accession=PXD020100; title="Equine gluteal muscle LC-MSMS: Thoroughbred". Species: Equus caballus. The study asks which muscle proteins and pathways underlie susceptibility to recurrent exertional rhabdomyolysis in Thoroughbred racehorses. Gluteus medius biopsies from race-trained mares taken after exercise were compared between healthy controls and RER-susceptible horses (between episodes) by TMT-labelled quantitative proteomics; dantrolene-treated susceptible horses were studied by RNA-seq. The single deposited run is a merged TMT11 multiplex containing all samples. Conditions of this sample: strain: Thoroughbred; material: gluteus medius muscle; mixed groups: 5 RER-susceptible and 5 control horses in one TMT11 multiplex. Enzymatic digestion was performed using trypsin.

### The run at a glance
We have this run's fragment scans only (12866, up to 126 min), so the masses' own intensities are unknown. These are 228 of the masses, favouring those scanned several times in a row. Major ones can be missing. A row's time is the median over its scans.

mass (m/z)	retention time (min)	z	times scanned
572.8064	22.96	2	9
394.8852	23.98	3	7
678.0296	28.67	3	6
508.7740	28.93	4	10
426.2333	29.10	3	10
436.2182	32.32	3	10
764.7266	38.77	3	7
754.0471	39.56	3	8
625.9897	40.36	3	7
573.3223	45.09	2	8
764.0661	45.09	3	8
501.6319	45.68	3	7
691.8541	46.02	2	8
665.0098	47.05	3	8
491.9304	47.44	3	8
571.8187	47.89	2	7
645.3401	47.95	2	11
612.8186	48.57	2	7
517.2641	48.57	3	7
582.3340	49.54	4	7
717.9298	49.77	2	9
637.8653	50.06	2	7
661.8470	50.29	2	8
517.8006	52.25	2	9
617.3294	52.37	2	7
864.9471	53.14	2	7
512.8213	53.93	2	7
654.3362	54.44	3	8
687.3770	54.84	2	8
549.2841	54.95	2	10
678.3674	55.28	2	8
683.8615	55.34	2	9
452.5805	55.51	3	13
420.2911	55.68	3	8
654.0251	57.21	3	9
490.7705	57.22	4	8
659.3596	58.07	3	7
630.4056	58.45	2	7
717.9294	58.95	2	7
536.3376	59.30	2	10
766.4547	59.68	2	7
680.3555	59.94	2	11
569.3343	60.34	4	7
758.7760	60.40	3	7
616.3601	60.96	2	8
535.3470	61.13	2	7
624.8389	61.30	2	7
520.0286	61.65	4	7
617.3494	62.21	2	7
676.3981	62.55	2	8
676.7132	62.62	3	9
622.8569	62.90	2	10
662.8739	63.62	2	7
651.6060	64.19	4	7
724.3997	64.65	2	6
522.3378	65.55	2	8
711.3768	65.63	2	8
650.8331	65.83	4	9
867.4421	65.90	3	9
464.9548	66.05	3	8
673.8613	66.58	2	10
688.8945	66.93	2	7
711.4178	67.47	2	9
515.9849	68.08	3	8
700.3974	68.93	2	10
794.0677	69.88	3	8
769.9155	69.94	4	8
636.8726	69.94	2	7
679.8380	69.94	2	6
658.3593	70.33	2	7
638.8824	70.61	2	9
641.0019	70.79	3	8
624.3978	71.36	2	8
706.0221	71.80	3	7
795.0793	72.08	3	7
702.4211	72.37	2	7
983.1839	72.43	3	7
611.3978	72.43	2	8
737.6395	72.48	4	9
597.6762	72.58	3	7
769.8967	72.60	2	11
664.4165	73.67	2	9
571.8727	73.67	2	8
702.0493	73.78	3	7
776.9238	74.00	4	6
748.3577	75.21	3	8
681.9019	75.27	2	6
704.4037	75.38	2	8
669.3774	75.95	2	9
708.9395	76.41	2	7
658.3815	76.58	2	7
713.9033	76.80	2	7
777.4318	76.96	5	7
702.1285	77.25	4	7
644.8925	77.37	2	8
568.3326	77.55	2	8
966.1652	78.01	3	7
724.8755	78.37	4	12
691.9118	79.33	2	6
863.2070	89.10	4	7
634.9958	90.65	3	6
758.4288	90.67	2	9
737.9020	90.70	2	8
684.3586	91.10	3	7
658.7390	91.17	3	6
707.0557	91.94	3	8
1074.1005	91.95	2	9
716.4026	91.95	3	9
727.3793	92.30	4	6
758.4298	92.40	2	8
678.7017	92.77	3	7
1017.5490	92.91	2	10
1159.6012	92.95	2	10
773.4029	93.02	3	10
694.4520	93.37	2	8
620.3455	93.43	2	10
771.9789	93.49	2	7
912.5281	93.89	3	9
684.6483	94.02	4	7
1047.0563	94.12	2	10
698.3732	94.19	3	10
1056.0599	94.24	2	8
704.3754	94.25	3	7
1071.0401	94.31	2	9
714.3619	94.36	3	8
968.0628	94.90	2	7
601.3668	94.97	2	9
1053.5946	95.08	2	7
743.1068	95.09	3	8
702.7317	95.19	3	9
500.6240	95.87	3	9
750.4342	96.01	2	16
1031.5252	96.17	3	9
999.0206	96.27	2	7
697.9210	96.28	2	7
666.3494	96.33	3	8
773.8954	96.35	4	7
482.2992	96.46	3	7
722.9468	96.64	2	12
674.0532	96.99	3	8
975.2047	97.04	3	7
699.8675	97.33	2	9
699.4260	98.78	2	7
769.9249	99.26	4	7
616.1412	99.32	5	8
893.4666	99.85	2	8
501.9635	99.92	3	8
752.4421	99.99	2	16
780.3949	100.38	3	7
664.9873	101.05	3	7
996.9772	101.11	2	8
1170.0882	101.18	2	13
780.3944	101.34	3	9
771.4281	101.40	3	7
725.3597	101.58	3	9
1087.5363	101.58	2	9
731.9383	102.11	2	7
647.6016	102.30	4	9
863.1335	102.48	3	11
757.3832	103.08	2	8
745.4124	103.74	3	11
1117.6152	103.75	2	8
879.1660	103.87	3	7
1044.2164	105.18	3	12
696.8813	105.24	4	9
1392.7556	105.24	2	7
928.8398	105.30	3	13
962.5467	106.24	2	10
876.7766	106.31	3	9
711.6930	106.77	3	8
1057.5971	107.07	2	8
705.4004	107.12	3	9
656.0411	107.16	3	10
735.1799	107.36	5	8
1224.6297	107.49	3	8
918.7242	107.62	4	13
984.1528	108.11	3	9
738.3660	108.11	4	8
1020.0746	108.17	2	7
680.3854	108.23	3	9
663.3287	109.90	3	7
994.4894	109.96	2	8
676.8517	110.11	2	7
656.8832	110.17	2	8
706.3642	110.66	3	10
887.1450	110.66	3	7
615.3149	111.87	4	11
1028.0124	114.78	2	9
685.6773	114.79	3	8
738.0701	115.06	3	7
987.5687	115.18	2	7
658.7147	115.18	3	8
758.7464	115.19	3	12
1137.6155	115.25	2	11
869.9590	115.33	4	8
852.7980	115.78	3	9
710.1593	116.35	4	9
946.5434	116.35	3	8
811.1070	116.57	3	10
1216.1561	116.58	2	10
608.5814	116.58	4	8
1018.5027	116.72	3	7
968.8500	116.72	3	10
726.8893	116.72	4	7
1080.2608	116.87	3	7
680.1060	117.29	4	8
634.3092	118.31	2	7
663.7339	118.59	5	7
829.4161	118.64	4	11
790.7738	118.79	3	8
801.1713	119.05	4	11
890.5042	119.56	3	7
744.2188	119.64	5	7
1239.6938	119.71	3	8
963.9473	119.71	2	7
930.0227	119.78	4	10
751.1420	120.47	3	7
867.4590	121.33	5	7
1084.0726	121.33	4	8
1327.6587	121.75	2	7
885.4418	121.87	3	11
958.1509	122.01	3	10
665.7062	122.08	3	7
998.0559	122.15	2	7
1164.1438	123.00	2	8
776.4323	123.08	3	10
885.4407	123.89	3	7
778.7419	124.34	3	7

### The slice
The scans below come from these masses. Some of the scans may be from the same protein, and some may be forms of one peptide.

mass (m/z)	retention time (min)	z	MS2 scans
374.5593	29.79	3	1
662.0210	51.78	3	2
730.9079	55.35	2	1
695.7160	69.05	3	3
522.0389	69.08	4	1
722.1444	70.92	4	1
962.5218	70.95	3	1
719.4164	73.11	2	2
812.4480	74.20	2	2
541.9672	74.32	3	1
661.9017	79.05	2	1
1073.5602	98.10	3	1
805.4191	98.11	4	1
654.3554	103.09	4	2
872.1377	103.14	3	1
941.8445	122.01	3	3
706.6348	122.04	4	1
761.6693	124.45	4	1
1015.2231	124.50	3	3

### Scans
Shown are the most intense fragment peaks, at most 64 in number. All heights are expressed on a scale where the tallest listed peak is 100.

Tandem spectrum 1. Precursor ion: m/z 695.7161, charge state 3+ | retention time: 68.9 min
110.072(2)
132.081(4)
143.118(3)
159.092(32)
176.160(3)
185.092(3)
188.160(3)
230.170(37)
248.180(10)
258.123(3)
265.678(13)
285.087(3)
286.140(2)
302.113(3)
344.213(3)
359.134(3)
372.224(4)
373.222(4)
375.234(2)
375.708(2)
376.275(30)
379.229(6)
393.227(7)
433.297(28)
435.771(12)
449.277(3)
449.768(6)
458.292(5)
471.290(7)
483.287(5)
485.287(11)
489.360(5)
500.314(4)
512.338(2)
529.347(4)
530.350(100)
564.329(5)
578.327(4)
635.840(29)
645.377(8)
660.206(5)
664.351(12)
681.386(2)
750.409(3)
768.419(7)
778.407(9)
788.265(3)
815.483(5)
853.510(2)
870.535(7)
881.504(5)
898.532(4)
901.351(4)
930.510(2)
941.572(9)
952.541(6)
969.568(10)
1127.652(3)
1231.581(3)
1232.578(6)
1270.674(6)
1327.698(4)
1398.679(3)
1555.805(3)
Best match: (+229.16)-NRPTSIAWDGLDPGK(+229.16) (99%)
Protein: Phosphatidylethanolamine-binding protein 1 (PEBP1, A0A9L0SYJ1)
Fragment assignments: {"159.092": "Imm-W", "230.170": "intact tag", "258.123": "internal-AW", "265.678": "y3^2", "286.140": "internal-PTS", "302.113": "internal-WD", "344.213": "b1", "359.134": "internal-WDG", "376.275": "y1", "393.227": "b5^2", "433.297": "y2", "449.768": "b6^2", "483.287": "b2-NH3", "485.287": "b7^2", "500.314": "b2", "512.338": "y3-H2O", "530.350": "y3", "578.327": "b8^2", "635.840": "b9^2", "645.377": "y4", "664.351": "b10^2", "681.386": "b4-NH3", "768.419": "b5-NH3", "778.407": "b12^2", "815.483": "y6", "870.535": "a6", "881.504": "b6-NH3", "898.532": "b6", "930.510": "y7", "941.572": "a7", "952.541": "b7-NH3", "969.568": "b7", "1270.674": "b9", "1327.698": "b10", "1555.805": "b12"}

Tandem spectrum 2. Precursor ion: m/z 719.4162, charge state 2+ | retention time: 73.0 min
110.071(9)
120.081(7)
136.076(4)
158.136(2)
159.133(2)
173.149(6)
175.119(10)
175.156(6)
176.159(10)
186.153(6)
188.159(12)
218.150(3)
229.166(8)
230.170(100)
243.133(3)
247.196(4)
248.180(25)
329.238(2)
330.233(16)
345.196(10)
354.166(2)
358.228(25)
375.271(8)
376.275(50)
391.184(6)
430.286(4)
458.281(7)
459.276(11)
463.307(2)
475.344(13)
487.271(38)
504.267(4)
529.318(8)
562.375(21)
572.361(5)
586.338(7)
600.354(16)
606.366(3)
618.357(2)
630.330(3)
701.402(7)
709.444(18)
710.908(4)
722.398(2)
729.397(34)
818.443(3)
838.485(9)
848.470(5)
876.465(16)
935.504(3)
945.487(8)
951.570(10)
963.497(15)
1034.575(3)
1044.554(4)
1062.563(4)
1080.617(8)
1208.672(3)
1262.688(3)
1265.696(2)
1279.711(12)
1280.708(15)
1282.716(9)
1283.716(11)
Best match: (+229.16)-QELEFSVK(+229.16) (99%)
Protein: UTP--glucose-1-phosphate uridylyltransferase (UGP2, A0A9L0SRU3)
Fragment assignments: {"120.081": "Imm-F", "230.170": "intact tag", "243.133": "internal-EL", "330.233": "a1", "358.228": "b1", "376.275": "y1", "459.276": "a2", "475.344": "y2", "487.271": "b2", "562.375": "y3", "572.361": "a3", "600.354": "b3", "701.402": "a4", "709.444": "y4", "710.908": "prec-NH3^2", "729.397": "b4", "838.485": "y5", "848.470": "a5", "876.465": "b5", "935.504": "a6", "945.487": "b6-H2O", "951.570": "y6", "963.497": "b6", "1034.575": "a7", "1044.554": "b7-H2O", "1062.563": "b7", "1080.617": "y7"}

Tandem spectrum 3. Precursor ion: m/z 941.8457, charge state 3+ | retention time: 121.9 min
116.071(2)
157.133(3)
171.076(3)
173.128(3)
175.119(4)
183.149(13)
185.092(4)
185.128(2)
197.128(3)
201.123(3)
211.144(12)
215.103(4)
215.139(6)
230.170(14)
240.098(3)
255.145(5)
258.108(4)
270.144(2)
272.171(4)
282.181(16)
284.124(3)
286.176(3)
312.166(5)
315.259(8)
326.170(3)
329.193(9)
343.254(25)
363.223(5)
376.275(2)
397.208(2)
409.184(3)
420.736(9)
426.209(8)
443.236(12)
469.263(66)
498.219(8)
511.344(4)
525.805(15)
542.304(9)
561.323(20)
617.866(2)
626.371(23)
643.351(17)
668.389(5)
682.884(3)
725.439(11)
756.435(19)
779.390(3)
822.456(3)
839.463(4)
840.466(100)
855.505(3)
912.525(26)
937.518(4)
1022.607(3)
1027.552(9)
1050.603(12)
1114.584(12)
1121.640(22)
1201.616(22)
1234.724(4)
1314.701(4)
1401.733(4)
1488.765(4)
Best match: (+229.16)-IPADVDPLAITSSLSSDGVLTVNGPR (99%)
Protein: Alpha-crystallin B chain (CRYAB, F6SYI2)
Fragment assignments: {"157.133": "internal-LA-CO", "173.128": "internal-SL-CO", "175.119": "y1", "183.149": "internal-PL-CO", "185.128": "internal-LA", "197.128": "internal-IT-H2O", "201.123": "internal-SL", "211.144": "internal-PL", "215.103": "internal-DV", "215.139": "internal-IT", "230.170": "intact tag", "255.145": "y2-NH3", "272.171": "y2", "282.181": "internal-PLA", "284.124": "internal-PAD", "286.176": "internal-AIT", "312.166": "y3-NH3", "315.259": "a1", "326.170": "internal-DPL", "329.193": "y3", "343.254": "b1", "397.208": "internal-DPLA", "426.209": "y4-NH3", "443.236": "y4", "498.219": "internal-PADVD", "511.344": "b3", "542.304": "y5", "626.371": "b4", "643.351": "y6", "725.439": "b5", "756.435": "y7", "822.456": "b6-H2O", "840.466": "b6", "855.505": "y8", "912.525": "y9", "937.518": "b7", "1022.607": "a8", "1027.552": "y10", "1050.603": "b8", "1114.584": "y11", "1121.640": "b9", "1201.616": "y12", "1234.724": "b10", "1314.701": "y13", "1401.733": "y14", "1488.765": "y15"}

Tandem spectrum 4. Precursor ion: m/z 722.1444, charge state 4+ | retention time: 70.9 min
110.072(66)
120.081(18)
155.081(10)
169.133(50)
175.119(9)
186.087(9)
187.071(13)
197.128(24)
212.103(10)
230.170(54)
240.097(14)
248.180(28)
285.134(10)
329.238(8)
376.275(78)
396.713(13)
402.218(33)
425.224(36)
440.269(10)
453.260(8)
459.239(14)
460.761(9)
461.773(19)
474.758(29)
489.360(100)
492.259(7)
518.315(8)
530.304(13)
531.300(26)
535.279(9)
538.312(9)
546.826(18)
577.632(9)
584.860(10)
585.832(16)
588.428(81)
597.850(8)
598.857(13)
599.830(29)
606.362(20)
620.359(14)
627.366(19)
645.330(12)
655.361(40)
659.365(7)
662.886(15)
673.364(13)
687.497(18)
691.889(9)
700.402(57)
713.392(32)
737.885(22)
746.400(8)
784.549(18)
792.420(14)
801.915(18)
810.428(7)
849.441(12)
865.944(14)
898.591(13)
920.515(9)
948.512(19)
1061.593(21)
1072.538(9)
Best match: (+229.16)-GDGPVHGVIHFEQQQEGGPVVLK(+229.16) (99%)
Protein: Superoxide dismutase [Cu-Zn] (SOD1, P00443)
Fragment assignments: {"110.072": "Imm-H", "120.081": "Imm-F", "155.081": "internal-GP", "169.133": "internal-PV-CO", "187.071": "internal-EG", "197.128": "internal-PV", "212.103": "internal-GGP", "230.170": "intact tag", "285.134": "internal-HF", "376.275": "y1", "396.713": "b6^2", "402.218": "b2", "425.224": "b7^2", "459.239": "b3", "474.758": "b8^2", "489.360": "y2", "492.259": "b12^3", "531.300": "b9^2", "577.632": "b14^3", "588.428": "y3", "599.830": "b10^2", "627.366": "a5", "655.361": "b5", "673.364": "b11^2", "687.497": "y4", "737.885": "b12^2", "784.549": "y5", "792.420": "b6", "801.915": "b13^2", "849.441": "b7", "865.944": "b14^2", "898.591": "y7", "920.515": "a8", "948.512": "b8", "1061.593": "b9"}

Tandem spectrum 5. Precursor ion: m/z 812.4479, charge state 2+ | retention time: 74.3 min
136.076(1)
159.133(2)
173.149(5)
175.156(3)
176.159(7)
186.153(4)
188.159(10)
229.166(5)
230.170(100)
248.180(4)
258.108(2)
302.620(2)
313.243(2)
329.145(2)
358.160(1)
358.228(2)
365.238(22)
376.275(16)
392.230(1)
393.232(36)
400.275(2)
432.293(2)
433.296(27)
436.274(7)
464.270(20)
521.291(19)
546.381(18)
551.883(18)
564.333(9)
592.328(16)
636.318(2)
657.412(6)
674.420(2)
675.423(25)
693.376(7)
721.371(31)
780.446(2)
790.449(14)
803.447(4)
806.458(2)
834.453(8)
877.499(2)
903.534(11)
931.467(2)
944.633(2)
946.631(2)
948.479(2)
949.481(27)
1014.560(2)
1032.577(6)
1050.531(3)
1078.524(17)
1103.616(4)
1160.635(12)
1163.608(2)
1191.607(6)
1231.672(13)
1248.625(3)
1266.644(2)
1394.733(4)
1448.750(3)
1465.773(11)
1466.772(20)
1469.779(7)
Best match: (+229.16)-YAGAEIDELGK(+229.16) (99%)
Protein: Phosphatidylethanolamine-binding protein 1 (PEBP1, A0A9L0SYJ1)
Fragment assignments: {"136.076": "Imm-Y", "230.170": "intact tag", "258.108": "internal-GAE", "329.145": "internal-AGAE", "358.160": "internal-EID", "365.238": "a1", "376.275": "y1", "393.232": "b1", "433.296": "y2", "436.274": "a2", "464.270": "b2", "521.291": "b3", "546.381": "y3", "564.333": "a4", "592.328": "b4", "657.412": "y4-H2O", "675.423": "y4", "693.376": "a5", "721.371": "b5", "790.449": "y5", "803.447": "prec-H2O^2", "806.458": "a6", "834.453": "b6", "903.534": "y6", "931.467": "b7-H2O", "949.481": "b7", "1014.560": "y7-H2O", "1032.577": "y7", "1050.531": "a8", "1078.524": "b8", "1103.616": "y8", "1160.635": "y9", "1163.608": "a9", "1191.607": "b9", "1231.672": "y10", "1248.625": "b10"}

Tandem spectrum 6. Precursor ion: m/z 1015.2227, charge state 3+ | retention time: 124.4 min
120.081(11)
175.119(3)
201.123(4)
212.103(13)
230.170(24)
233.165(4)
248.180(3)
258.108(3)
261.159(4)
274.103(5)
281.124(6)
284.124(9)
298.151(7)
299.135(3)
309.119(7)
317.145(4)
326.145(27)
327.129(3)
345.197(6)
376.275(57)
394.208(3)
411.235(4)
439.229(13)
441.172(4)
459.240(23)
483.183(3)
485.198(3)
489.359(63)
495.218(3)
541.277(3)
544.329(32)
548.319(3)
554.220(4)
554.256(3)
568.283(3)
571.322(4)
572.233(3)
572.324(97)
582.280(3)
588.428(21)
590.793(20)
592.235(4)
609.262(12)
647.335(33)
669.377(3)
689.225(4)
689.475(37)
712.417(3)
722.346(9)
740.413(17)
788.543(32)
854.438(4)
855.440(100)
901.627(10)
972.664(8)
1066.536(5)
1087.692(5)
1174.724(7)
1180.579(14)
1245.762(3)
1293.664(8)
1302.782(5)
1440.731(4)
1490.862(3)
Best match: (+229.16)-DGGIPADPNNIFLSTGASDAIVTVLK(+229.16) (99%)
Protein: Alanine aminotransferase 1 (PPP1R16A, F6ZQJ8)
Fragment assignments: {"120.081": "Imm-F", "201.123": "internal-LS", "212.103": "internal-PN", "230.170": "intact tag", "233.165": "internal-IF-CO", "261.159": "internal-IF", "274.103": "internal-ASD", "284.124": "internal-PAD", "317.145": "internal-STGA", "326.145": "internal-PNN", "327.129": "internal-DPN", "345.197": "b1", "376.275": "y1", "439.229": "internal-PNNI", "441.172": "internal-DPNN", "459.240": "b3", "489.359": "y2", "495.218": "internal-PADPN", "544.329": "a4", "572.324": "b4", "588.428": "y3", "609.262": "internal-PADPNN", "669.377": "b5", "689.475": "y4", "712.417": "a6", "740.413": "b6", "788.543": "y5", "855.440": "b7", "901.627": "y6", "972.664": "y7", "1066.536": "b9", "1087.692": "y8", "1174.724": "y9", "1180.579": "b10", "1245.762": "y10", "1293.664": "b11", "1302.782": "y11", "1440.731": "b12", "1490.862": "y13"}

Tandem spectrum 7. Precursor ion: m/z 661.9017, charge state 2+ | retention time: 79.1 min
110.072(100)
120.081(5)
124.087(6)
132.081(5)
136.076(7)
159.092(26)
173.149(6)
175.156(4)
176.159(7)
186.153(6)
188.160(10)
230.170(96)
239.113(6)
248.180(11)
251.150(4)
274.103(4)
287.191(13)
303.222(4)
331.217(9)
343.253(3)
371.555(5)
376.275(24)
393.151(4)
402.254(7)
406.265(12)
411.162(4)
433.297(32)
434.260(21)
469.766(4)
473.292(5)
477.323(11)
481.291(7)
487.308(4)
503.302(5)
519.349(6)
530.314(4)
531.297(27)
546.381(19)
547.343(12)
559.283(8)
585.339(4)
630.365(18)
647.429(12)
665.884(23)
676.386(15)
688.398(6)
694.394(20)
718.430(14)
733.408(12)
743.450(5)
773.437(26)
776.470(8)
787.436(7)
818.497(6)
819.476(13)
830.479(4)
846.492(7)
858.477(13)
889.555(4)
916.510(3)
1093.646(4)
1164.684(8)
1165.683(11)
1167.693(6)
Best match: (+229.16)-GFIEGLTK(+229.16) (99%)
Protein: Superoxide dismutase [Cu-Zn] (SOD1, P00443)
Fragment assignments: {"120.081": "Imm-F", "230.170": "intact tag", "287.191": "b1", "376.275": "y1", "406.265": "a2", "434.260": "b2", "477.323": "y2", "519.349": "a3", "547.343": "b3", "647.429": "y4", "676.386": "b4", "733.408": "b5", "776.470": "y5", "818.497": "a6", "846.492": "b6", "889.555": "y6"}

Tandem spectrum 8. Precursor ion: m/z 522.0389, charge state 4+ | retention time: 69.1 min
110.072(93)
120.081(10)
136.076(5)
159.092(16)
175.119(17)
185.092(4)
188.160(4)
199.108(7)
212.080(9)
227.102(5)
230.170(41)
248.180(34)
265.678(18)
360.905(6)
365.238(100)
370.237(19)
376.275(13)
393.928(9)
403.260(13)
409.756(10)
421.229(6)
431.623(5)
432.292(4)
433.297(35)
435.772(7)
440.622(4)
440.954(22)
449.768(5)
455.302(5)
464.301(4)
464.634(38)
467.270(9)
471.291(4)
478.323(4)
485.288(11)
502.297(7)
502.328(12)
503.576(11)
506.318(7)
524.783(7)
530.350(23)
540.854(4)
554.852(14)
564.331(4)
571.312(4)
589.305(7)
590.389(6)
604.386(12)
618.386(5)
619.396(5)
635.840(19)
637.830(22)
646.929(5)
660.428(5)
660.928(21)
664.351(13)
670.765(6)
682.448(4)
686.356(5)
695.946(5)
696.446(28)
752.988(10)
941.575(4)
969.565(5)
Same neutral mass as scan 1, in a different charge state and at about the same time. The peaks in common include that scan's b7, b7^2, b9^2, b10^2, y1, y2, y3 and y3^2.
Best match: (+229.16)-NRPTSIAWDGLDPGK(+229.16) (99%)
Protein: Phosphatidylethanolamine-binding protein 1 (PEBP1, A0A9L0SYJ1)
Fragment assignments: {"159.092": "Imm-W", "230.170": "intact tag", "265.678": "y3^2", "376.275": "y1", "433.297": "y2", "449.768": "b6^2", "485.288": "b7^2", "530.350": "y3", "635.840": "b9^2", "664.351": "b10^2", "941.575": "a7", "969.565": "b7"}

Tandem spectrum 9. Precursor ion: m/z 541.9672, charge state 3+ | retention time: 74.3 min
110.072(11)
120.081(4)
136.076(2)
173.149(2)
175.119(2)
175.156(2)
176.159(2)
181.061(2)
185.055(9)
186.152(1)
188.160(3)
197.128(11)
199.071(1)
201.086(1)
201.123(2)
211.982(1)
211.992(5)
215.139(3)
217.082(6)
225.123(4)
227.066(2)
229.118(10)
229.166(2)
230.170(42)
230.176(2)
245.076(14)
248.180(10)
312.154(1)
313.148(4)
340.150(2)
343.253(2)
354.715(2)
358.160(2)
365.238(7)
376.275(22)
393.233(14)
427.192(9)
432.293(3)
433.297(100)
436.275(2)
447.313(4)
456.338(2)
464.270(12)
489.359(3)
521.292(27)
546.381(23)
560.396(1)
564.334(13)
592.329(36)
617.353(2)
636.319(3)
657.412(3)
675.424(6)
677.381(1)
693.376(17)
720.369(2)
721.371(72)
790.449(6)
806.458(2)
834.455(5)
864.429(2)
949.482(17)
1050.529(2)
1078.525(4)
The same neutral mass as scan 5, at another charge and at about the same time. Recurring here: that scan's b6, b7, b8, y1, y2, y3, y4 and y5.
Best match: (+229.16)-YAGAEIDELGK(+229.16) (99%)
Protein: Phosphatidylethanolamine-binding protein 1 (PEBP1, A0A9L0SYJ1)
Fragment assignments: {"136.076": "Imm-Y", "201.086": "internal-AE", "201.123": "internal-ID-CO", "217.082": "internal-DE-CO", "227.066": "internal-DE-H2O", "229.118": "internal-ID", "230.170": "intact tag", "245.076": "internal-DE", "340.150": "internal-EID-H2O", "358.160": "internal-EID", "365.238": "a1", "376.275": "y1", "393.233": "b1", "433.297": "y2", "436.275": "a2", "464.270": "b2", "521.292": "b3", "546.381": "y3", "564.334": "a4", "592.329": "b4", "657.412": "y4-H2O", "675.424": "y4", "693.376": "a5", "721.371": "b5", "790.449": "y5", "806.458": "a6", "834.455": "b6", "949.482": "b7", "1050.529": "a8", "1078.525": "b8"}

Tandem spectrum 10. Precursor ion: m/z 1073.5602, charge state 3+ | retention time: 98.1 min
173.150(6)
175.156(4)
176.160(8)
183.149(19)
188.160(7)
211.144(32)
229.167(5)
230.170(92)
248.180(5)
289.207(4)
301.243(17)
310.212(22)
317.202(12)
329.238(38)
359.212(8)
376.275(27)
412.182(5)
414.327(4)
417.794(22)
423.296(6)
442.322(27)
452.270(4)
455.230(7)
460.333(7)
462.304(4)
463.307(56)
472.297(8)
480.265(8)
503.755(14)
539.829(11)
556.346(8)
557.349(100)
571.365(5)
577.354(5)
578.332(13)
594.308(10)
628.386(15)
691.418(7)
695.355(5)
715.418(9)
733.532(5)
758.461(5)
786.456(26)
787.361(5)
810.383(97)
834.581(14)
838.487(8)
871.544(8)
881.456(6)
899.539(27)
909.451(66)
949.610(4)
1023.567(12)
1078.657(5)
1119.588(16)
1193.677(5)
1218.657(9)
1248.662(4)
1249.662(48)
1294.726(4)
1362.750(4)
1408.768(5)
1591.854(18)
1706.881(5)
Best match: (+229.16)-SYNTDVPLVLMNSFNTDEDTK(+229.16)K(+229.16) (99%)
Protein: UTP--glucose-1-phosphate uridylyltransferase (UGP2, A0A9L0SRU3)
Fragment assignments: {"230.170": "intact tag", "289.207": "a1", "310.212": "internal-VPL", "317.202": "b1", "376.275": "y1", "417.794": "y3^2", "423.296": "internal-PLVL", "452.270": "a2", "480.265": "b2", "539.829": "y5^2", "594.308": "b3", "695.355": "b4", "733.532": "y2", "810.383": "b5", "834.581": "y3", "881.456": "a6", "909.451": "b6", "949.610": "y4", "1078.657": "y5", "1119.588": "b8", "1193.677": "y6", "1218.657": "b9", "1294.726": "y7", "1408.768": "y8"}

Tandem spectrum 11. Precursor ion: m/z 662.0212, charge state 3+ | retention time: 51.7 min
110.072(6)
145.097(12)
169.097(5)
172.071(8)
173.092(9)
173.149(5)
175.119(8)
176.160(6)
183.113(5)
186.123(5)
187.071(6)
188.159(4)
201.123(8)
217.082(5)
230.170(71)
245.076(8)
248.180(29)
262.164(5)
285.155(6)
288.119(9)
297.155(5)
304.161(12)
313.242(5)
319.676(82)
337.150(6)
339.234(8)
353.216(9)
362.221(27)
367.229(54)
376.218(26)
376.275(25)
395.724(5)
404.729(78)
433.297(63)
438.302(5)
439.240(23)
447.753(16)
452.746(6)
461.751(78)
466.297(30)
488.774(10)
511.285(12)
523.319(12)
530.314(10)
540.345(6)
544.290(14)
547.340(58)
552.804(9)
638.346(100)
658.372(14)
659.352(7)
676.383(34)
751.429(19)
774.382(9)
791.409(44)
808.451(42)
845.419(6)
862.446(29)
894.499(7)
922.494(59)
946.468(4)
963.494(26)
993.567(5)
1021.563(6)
Best match: (+229.16)-HVGDLGNVTADENGK(+229.16) (99%)
Protein: Superoxide dismutase [Cu-Zn] (SOD1, P00443)
Fragment assignments: {"110.072": "Imm-H", "145.097": "internal-TA-CO", "172.071": "internal-GN", "173.092": "internal-TA", "183.113": "internal-VT-H2O", "187.071": "internal-AD", "201.123": "internal-VT", "217.082": "internal-DE-CO", "230.170": "intact tag", "245.076": "internal-DE", "262.164": "b3^2", "285.155": "internal-LGN", "288.119": "internal-TAD", "319.676": "b4^2", "339.234": "a1", "367.229": "b1", "376.218": "b5^2", "376.275": "y1", "395.724": "b6-H2O^2", "404.729": "b6^2", "433.297": "y2", "438.302": "a2", "452.746": "b7-H2O^2", "461.751": "b7^2", "466.297": "b2", "511.285": "b8^2", "523.319": "b3", "530.314": "y3-NH3", "547.340": "y3", "552.804": "b9-H2O^2", "638.346": "b4", "658.372": "y4-H2O", "659.352": "y4-NH3", "676.383": "y4", "751.429": "b5", "774.382": "y5-NH3", "791.409": "y5", "808.451": "b6", "845.419": "y6-NH3", "862.446": "y6", "894.499": "a7", "922.494": "b7", "946.468": "y7-NH3", "963.494": "y7", "993.567": "a8", "1021.563": "b8"}

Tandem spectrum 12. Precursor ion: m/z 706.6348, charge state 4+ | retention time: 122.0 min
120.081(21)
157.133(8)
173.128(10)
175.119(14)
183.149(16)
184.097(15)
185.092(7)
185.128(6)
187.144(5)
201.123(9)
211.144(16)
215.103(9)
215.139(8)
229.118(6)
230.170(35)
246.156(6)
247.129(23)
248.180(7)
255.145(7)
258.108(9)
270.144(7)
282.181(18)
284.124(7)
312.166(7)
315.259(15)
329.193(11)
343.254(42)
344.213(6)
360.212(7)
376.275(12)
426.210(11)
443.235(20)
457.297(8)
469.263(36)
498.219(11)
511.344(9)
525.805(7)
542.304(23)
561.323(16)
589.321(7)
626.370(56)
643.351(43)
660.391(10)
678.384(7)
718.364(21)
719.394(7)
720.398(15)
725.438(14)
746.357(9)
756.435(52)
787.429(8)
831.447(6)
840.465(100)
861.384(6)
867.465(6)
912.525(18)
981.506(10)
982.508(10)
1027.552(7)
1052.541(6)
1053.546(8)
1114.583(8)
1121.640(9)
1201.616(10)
Same neutral mass as scan 3, in a different charge state and at about the same time. Shared peaks include that scan's y4, y5, y6, y7, y9, y10, y11 and y12.
Best match: (+229.16)-IPADVDPLAITSSLSSDGVLTVNGPR (99%)
Protein: Alpha-crystallin B chain (CRYAB, F6SYI2)
Fragment assignments: {"157.133": "internal-LA-CO", "173.128": "internal-SL-CO", "175.119": "y1", "183.149": "internal-PL-CO", "185.128": "internal-LA", "187.144": "internal-IT-CO", "201.123": "internal-SL", "211.144": "internal-PL", "215.103": "internal-DV", "215.139": "internal-IT", "230.170": "intact tag", "255.145": "y2-NH3", "282.181": "internal-PLA", "284.124": "internal-PAD", "312.166": "y3-NH3", "315.259": "a1", "329.193": "y3", "343.254": "b1", "426.210": "y4-NH3", "443.235": "y4", "498.219": "internal-PADVD", "511.344": "b3", "542.304": "y5", "626.370": "b4", "643.351": "y6", "725.438": "b5", "756.435": "y7", "840.465": "b6", "912.525": "y9", "1027.552": "y10", "1114.583": "y11", "1121.640": "b9", "1201.616": "y12"}
Further peaks fit a co-eluting peptide: (+229.16)-DLMELQALIDSHFEAR (3+), giving y2 246.156, b3 589.321, b4 718.364, y6 746.357, b5 831.447, y7 861.384

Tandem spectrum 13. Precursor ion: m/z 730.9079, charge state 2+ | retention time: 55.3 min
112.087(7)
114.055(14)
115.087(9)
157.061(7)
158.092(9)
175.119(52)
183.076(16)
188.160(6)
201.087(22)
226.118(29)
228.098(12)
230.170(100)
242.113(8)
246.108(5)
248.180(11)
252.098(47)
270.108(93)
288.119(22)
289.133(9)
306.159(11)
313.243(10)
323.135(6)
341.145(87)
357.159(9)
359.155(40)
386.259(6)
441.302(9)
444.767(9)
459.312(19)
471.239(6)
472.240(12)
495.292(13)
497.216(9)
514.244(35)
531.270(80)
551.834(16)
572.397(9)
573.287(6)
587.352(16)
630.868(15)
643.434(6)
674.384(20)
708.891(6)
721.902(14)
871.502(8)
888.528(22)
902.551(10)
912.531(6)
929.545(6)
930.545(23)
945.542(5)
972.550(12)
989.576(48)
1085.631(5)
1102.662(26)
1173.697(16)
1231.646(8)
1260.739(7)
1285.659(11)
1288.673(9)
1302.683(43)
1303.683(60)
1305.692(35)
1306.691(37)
Best match: (+42.01)-AASSLEQK(+229.16)LSR (50%) / (+42.01)-ASASLEQK(+229.16)LSR (35%)
These differ by one swap of neighbours.
Protein: Dual specificity mitogen-activated protein kinase kinase 7 (MAP2K7, A0A9L0R0U9), if the peptide is right
Fragment assignments under the best match: {"114.055": "b1", "158.092": "y1-NH3", "175.119": "y1", "341.145": "b4-H2O", "359.155": "b4", "472.240": "b5", "495.292": "y6^2", "551.834": "y7^2", "674.384": "y10^2", "721.902": "prec-H2O^2", "972.550": "y6-NH3", "989.576": "y6", "1085.631": "y7-NH3", "1102.662": "y7"}

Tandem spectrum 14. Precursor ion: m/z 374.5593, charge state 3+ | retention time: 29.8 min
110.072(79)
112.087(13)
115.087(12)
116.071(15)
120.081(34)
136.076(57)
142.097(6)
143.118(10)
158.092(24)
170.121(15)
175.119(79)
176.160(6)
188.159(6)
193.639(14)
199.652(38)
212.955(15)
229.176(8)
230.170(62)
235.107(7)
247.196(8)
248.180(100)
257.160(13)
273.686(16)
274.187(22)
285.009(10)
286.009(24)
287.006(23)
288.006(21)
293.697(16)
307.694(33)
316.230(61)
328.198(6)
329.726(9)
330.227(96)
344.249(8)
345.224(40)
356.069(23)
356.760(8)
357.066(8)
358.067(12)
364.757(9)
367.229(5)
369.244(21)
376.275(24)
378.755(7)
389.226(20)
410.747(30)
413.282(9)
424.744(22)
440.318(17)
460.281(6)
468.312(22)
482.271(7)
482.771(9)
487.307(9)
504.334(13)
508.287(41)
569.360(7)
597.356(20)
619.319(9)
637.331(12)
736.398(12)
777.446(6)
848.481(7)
Best match: (+229.16)-RVEYAVR (99%)
Protein: Alanine aminotransferase 1 (PPP1R16A, F6ZQJ8)
Fragment assignments: {"112.087": "Imm-R-NH3", "136.076": "Imm-Y", "158.092": "y1-NH3", "175.119": "y1", "193.639": "b1^2", "230.170": "intact tag", "257.160": "y2-NH3", "274.187": "y2", "307.694": "b3^2", "328.198": "y3-NH3", "345.224": "y3", "389.226": "b4^2", "424.744": "b5^2", "468.312": "b2-NH3", "508.287": "y4", "597.356": "b3-NH3", "619.319": "y5-H2O", "637.331": "y5", "736.398": "y6", "777.446": "b4", "848.481": "b5"}

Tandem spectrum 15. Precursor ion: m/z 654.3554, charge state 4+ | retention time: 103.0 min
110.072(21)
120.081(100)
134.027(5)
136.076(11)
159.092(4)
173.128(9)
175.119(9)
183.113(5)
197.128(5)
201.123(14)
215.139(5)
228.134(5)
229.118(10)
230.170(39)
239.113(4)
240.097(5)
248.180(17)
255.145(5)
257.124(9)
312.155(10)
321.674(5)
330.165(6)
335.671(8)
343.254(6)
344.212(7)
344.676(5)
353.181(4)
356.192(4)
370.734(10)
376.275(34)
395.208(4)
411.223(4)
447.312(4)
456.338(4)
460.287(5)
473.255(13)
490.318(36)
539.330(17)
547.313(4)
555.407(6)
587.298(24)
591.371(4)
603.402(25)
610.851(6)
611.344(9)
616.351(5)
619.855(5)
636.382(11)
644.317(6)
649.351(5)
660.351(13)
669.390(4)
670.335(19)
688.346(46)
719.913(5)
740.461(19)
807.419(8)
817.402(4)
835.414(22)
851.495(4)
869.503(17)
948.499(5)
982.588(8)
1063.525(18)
Best match: (+229.16)-NENTFLDLTVQQIEHLNK(+229.16) (99%)
Protein: UTP--glucose-1-phosphate uridylyltransferase (UGP2, A0A9L0SRU3)
Fragment assignments: {"110.072": "Imm-H", "120.081": "Imm-F", "173.128": "internal-TV-CO", "183.113": "internal-TV-H2O", "197.128": "internal-LT-H2O", "201.123": "internal-TV", "215.139": "internal-LT", "228.134": "internal-VQ", "229.118": "internal-LD", "230.170": "intact tag", "257.124": "internal-QQ", "312.155": "internal-DLT-H2O", "330.165": "internal-DLT", "344.212": "b1", "356.192": "internal-VQQ", "370.734": "y4^2", "376.275": "y1", "473.255": "b2", "490.318": "y2", "547.313": "y7-NH3^2", "587.298": "b3", "603.402": "y3", "610.851": "y8-H2O^2", "611.344": "y8-NH3^2", "619.855": "y8^2", "660.351": "a4", "669.390": "y9^2", "670.335": "b4-H2O", "688.346": "b4", "719.913": "y10^2", "740.461": "y4", "807.419": "a5", "817.402": "b5-H2O", "835.414": "b5", "851.495": "y5-H2O", "869.503": "y5", "948.499": "b6", "982.588": "y6", "1063.525": "b7"}

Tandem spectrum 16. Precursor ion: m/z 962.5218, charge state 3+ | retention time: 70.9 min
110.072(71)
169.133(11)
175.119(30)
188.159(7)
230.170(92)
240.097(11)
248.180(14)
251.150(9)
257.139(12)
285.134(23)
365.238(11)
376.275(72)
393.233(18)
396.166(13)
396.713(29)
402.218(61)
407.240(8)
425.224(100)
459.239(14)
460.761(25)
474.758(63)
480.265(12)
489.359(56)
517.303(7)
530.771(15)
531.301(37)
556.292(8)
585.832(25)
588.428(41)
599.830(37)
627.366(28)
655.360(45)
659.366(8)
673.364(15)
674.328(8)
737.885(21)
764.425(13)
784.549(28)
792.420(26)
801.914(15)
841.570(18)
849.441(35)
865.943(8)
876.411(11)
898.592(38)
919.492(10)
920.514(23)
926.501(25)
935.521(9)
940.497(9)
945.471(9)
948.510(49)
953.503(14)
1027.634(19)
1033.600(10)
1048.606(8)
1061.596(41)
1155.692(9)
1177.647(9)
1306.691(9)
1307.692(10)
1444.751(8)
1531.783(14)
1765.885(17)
The same neutral mass as scan 4, in a different charge state and at about the same time. Shared peaks include scan 4's b12^2, b13^2, b14^2, y1, y2, y3, y5 and y7.
Best match: (+229.16)-GDGPVHGVIHFEQQQEGGPVVLK(+229.16) (99%)
Protein: Superoxide dismutase [Cu-Zn] (SOD1, P00443)
Fragment assignments: {"110.072": "Imm-H", "230.170": "intact tag", "251.150": "internal-IH", "257.139": "internal-HF-CO", "285.134": "internal-HF", "376.275": "y1", "396.713": "b6^2", "402.218": "b2", "407.240": "internal-HGVI", "425.224": "b7^2", "459.239": "b3", "474.758": "b8^2", "489.359": "y2", "531.301": "b9^2", "556.292": "b4", "588.428": "y3", "599.830": "b10^2", "627.366": "a5", "655.360": "b5", "673.364": "b11^2", "737.885": "b12^2", "764.425": "a6", "784.549": "y5", "792.420": "b6", "801.914": "b13^2", "841.570": "y6", "849.441": "b7", "865.943": "b14^2", "898.592": "y7", "920.514": "a8", "948.510": "b8", "1027.634": "y8", "1033.600": "a9", "1061.596": "b9", "1155.692": "y9"}

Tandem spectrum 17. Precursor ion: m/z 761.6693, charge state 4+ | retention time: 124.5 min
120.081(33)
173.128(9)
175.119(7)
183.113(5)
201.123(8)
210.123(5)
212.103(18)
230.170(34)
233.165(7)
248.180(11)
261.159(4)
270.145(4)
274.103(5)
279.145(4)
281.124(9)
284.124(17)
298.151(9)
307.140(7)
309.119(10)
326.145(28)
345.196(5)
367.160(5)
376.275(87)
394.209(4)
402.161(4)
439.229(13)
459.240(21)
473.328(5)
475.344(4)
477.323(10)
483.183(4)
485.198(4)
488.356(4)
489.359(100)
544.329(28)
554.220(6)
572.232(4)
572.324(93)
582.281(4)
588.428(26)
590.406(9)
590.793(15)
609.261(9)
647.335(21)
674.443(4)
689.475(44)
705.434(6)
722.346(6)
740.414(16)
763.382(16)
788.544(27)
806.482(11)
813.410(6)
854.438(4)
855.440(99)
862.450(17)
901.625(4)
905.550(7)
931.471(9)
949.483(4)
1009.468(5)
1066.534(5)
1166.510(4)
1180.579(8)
Same neutral mass as scan 6, at another charge and at about the same time. Shared peaks include scan 6's b9, b10, y1, y2, y3, y4, y5 and y6.
Best match: (+229.16)-DGGIPADPNNIFLSTGASDAIVTVLK(+229.16) (99%)
Protein: Alanine aminotransferase 1 (PPP1R16A, F6ZQJ8)
Fragment assignments: {"120.081": "Imm-F", "173.128": "internal-LS-CO", "183.113": "internal-LS-H2O", "201.123": "internal-LS", "212.103": "internal-PN", "230.170": "intact tag", "233.165": "internal-IF-CO", "261.159": "internal-IF", "274.103": "internal-ASD", "284.124": "internal-PAD", "326.145": "internal-PNN", "345.196": "b1", "376.275": "y1", "439.229": "internal-PNNI", "459.240": "b3", "489.359": "y2", "544.329": "a4", "572.324": "b4", "588.428": "y3", "609.261": "internal-PADPNN", "689.475": "y4", "740.414": "b6", "788.544": "y5", "855.440": "b7", "901.625": "y6", "1066.534": "b9", "1180.579": "b10"}

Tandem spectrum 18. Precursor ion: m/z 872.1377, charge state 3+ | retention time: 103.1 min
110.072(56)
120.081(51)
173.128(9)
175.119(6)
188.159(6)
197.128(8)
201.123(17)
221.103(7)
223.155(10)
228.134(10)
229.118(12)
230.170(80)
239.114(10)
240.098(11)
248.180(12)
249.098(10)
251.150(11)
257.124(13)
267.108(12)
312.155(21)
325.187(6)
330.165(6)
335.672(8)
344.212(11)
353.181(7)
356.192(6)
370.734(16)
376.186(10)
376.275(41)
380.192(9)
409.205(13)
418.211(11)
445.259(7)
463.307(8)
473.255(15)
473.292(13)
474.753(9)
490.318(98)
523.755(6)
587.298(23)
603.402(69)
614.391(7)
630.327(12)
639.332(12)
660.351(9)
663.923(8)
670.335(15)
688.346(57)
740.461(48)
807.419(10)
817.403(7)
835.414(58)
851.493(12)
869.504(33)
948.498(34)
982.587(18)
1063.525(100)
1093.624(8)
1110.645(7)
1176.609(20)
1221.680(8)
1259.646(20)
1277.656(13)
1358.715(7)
Same neutral mass as scan 15, in a different charge state and at about the same time. The peaks in common include scan 15's b7, y1, y2, y3, y4, y4^2, y5 and y6.
Best match: (+229.16)-NENTFLDLTVQQIEHLNK(+229.16) (99%)
Protein: UTP--glucose-1-phosphate uridylyltransferase (UGP2, A0A9L0SRU3)
Fragment assignments: {"110.072": "Imm-H", "120.081": "Imm-F", "173.128": "internal-TV-CO", "201.123": "internal-TV", "223.155": "internal-HL-CO", "228.134": "internal-VQ", "229.118": "internal-LD", "230.170": "intact tag", "239.114": "internal-EH-CO", "249.098": "internal-EH-H2O", "251.150": "internal-HL", "257.124": "internal-QQ", "267.108": "internal-EH", "312.155": "internal-DLT-H2O", "330.165": "internal-DLT", "344.212": "b1", "356.192": "internal-VQQ", "370.734": "y4^2", "376.186": "internal-FLD", "376.275": "y1", "380.192": "internal-IEH", "445.259": "a2", "473.255": "b2", "473.292": "y2-NH3", "490.318": "y2", "587.298": "b3", "603.402": "y3", "660.351": "a4", "670.335": "b4-H2O", "688.346": "b4", "740.461": "y4", "807.419": "a5", "817.403": "b5-H2O", "835.414": "b5", "851.493": "y5-H2O", "869.504": "y5", "948.498": "b6", "982.587": "y6", "1063.525": "b7", "1093.624": "y7-NH3", "1110.645": "y7", "1176.609": "b8", "1221.680": "y8-NH3", "1259.646": "b9-H2O", "1277.656": "b9", "1358.715": "b10-H2O"}

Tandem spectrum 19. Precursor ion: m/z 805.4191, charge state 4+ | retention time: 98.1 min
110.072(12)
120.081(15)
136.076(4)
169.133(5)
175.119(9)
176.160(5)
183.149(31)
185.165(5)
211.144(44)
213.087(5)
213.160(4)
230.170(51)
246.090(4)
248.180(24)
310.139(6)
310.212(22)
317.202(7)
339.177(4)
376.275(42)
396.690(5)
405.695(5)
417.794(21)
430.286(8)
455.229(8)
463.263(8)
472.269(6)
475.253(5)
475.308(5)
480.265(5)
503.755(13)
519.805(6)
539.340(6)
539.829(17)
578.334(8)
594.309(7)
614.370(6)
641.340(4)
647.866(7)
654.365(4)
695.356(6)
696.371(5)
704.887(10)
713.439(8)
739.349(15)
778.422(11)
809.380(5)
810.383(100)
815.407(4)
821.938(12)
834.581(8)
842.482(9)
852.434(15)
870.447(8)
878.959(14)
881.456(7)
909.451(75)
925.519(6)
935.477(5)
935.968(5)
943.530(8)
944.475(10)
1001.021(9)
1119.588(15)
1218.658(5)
Same neutral mass as scan 10, in a different charge state and at about the same time. The peaks in common include that scan's b5, b6, b8, b9, y1, y3, y3^2 and y5^2.
Best match: (+229.16)-SYNTDVPLVLMNSFNTDEDTK(+229.16)K(+229.16) (99%)
Protein: UTP--glucose-1-phosphate uridylyltransferase (UGP2, A0A9L0SRU3)
Fragment assignments: {"120.081": "Imm-F", "136.076": "Imm-Y", "183.149": "internal-PL-CO", "185.165": "internal-LV-CO", "211.144": "internal-PL", "213.160": "internal-LV", "230.170": "intact tag", "246.090": "internal-MN", "310.212": "internal-VPL", "317.202": "b1", "376.275": "y1", "417.794": "y3^2", "475.308": "y4^2", "480.265": "b2", "539.829": "y5^2", "594.309": "b3", "647.866": "y7^2", "695.356": "b4", "696.371": "y8-NH3^2", "704.887": "y8^2", "778.422": "y9^2", "810.383": "b5", "821.938": "y10^2", "834.581": "y3", "870.447": "y11-NH3^2", "878.959": "y11^2", "881.456": "a6", "909.451": "b6", "935.477": "y12-H2O^2", "935.968": "y12-NH3^2", "944.475": "y12^2", "1001.021": "y13^2", "1119.588": "b8", "1218.658": "b9"}

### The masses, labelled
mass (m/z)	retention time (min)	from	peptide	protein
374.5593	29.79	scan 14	(+229.16)-RVEYAVR	PPP1R16A
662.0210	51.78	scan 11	(+229.16)-HVGDLGNVTADENGK(+229.16)	SOD1
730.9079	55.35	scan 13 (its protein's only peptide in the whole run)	(+42.01)-AASSLEQK(+229.16)LSR (uncertain)	MAP2K7, if the peptide is right (rests on one peptide)
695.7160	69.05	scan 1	(+229.16)-NRPTSIAWDGLDPGK(+229.16)	PEBP1
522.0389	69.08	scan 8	(+229.16)-NRPTSIAWDGLDPGK(+229.16)	PEBP1
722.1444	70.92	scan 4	(+229.16)-GDGPVHGVIHFEQQQEGGPVVLK(+229.16)	SOD1
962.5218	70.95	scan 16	(+229.16)-GDGPVHGVIHFEQQQEGGPVVLK(+229.16)	SOD1
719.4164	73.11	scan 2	(+229.16)-QELEFSVK(+229.16)	UGP2
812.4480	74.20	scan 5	(+229.16)-YAGAEIDELGK(+229.16)	PEBP1
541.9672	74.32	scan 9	(+229.16)-YAGAEIDELGK(+229.16)	PEBP1
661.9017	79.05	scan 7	(+229.16)-GFIEGLTK(+229.16)	SOD1
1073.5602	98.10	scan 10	(+229.16)-SYNTDVPLVLMNSFNTDEDTK(+229.16)K(+229.16)	UGP2
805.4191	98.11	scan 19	(+229.16)-SYNTDVPLVLMNSFNTDEDTK(+229.16)K(+229.16)	UGP2
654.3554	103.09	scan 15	(+229.16)-NENTFLDLTVQQIEHLNK(+229.16)	UGP2
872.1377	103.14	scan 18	(+229.16)-NENTFLDLTVQQIEHLNK(+229.16)	UGP2
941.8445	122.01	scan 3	(+229.16)-IPADVDPLAITSSLSSDGVLTVNGPR	CRYAB
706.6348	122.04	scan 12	(+229.16)-IPADVDPLAITSSLSSDGVLTVNGPR	CRYAB
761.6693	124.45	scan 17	(+229.16)-DGGIPADPNNIFLSTGASDAIVTVLK(+229.16)	PPP1R16A
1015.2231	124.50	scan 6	(+229.16)-DGGIPADPNNIFLSTGASDAIVTVLK(+229.16)	PPP1R16A

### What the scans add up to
- Scans 1, 5, 8 and 9: 2 peptides of Phosphatidylethanolamine-binding protein 1 (PEBP1, A0A9L0SYJ1). These scans cover residues 29-39 and 48-62 of its 209 residues.
- Scans 2, 10, 15, 18 and 19: 3 peptides of UTP--glucose-1-phosphate uridylyltransferase (UGP2, A0A9L0SRU3). These scans cover residues 50-57 and 158-197 of its 532 residues.
- Scans 4, 7, 11 and 16: 3 peptides of Superoxide dismutase [Cu-Zn] (SOD1, P00443). These scans cover residues 11-41 and 81-95 of its 154 residues.
- Scans 6, 14 and 17: 2 peptides of Alanine aminotransferase 1 (PPP1R16A, F6ZQJ8). These scans cover residues 32-38 and 144-169 of its 368 residues.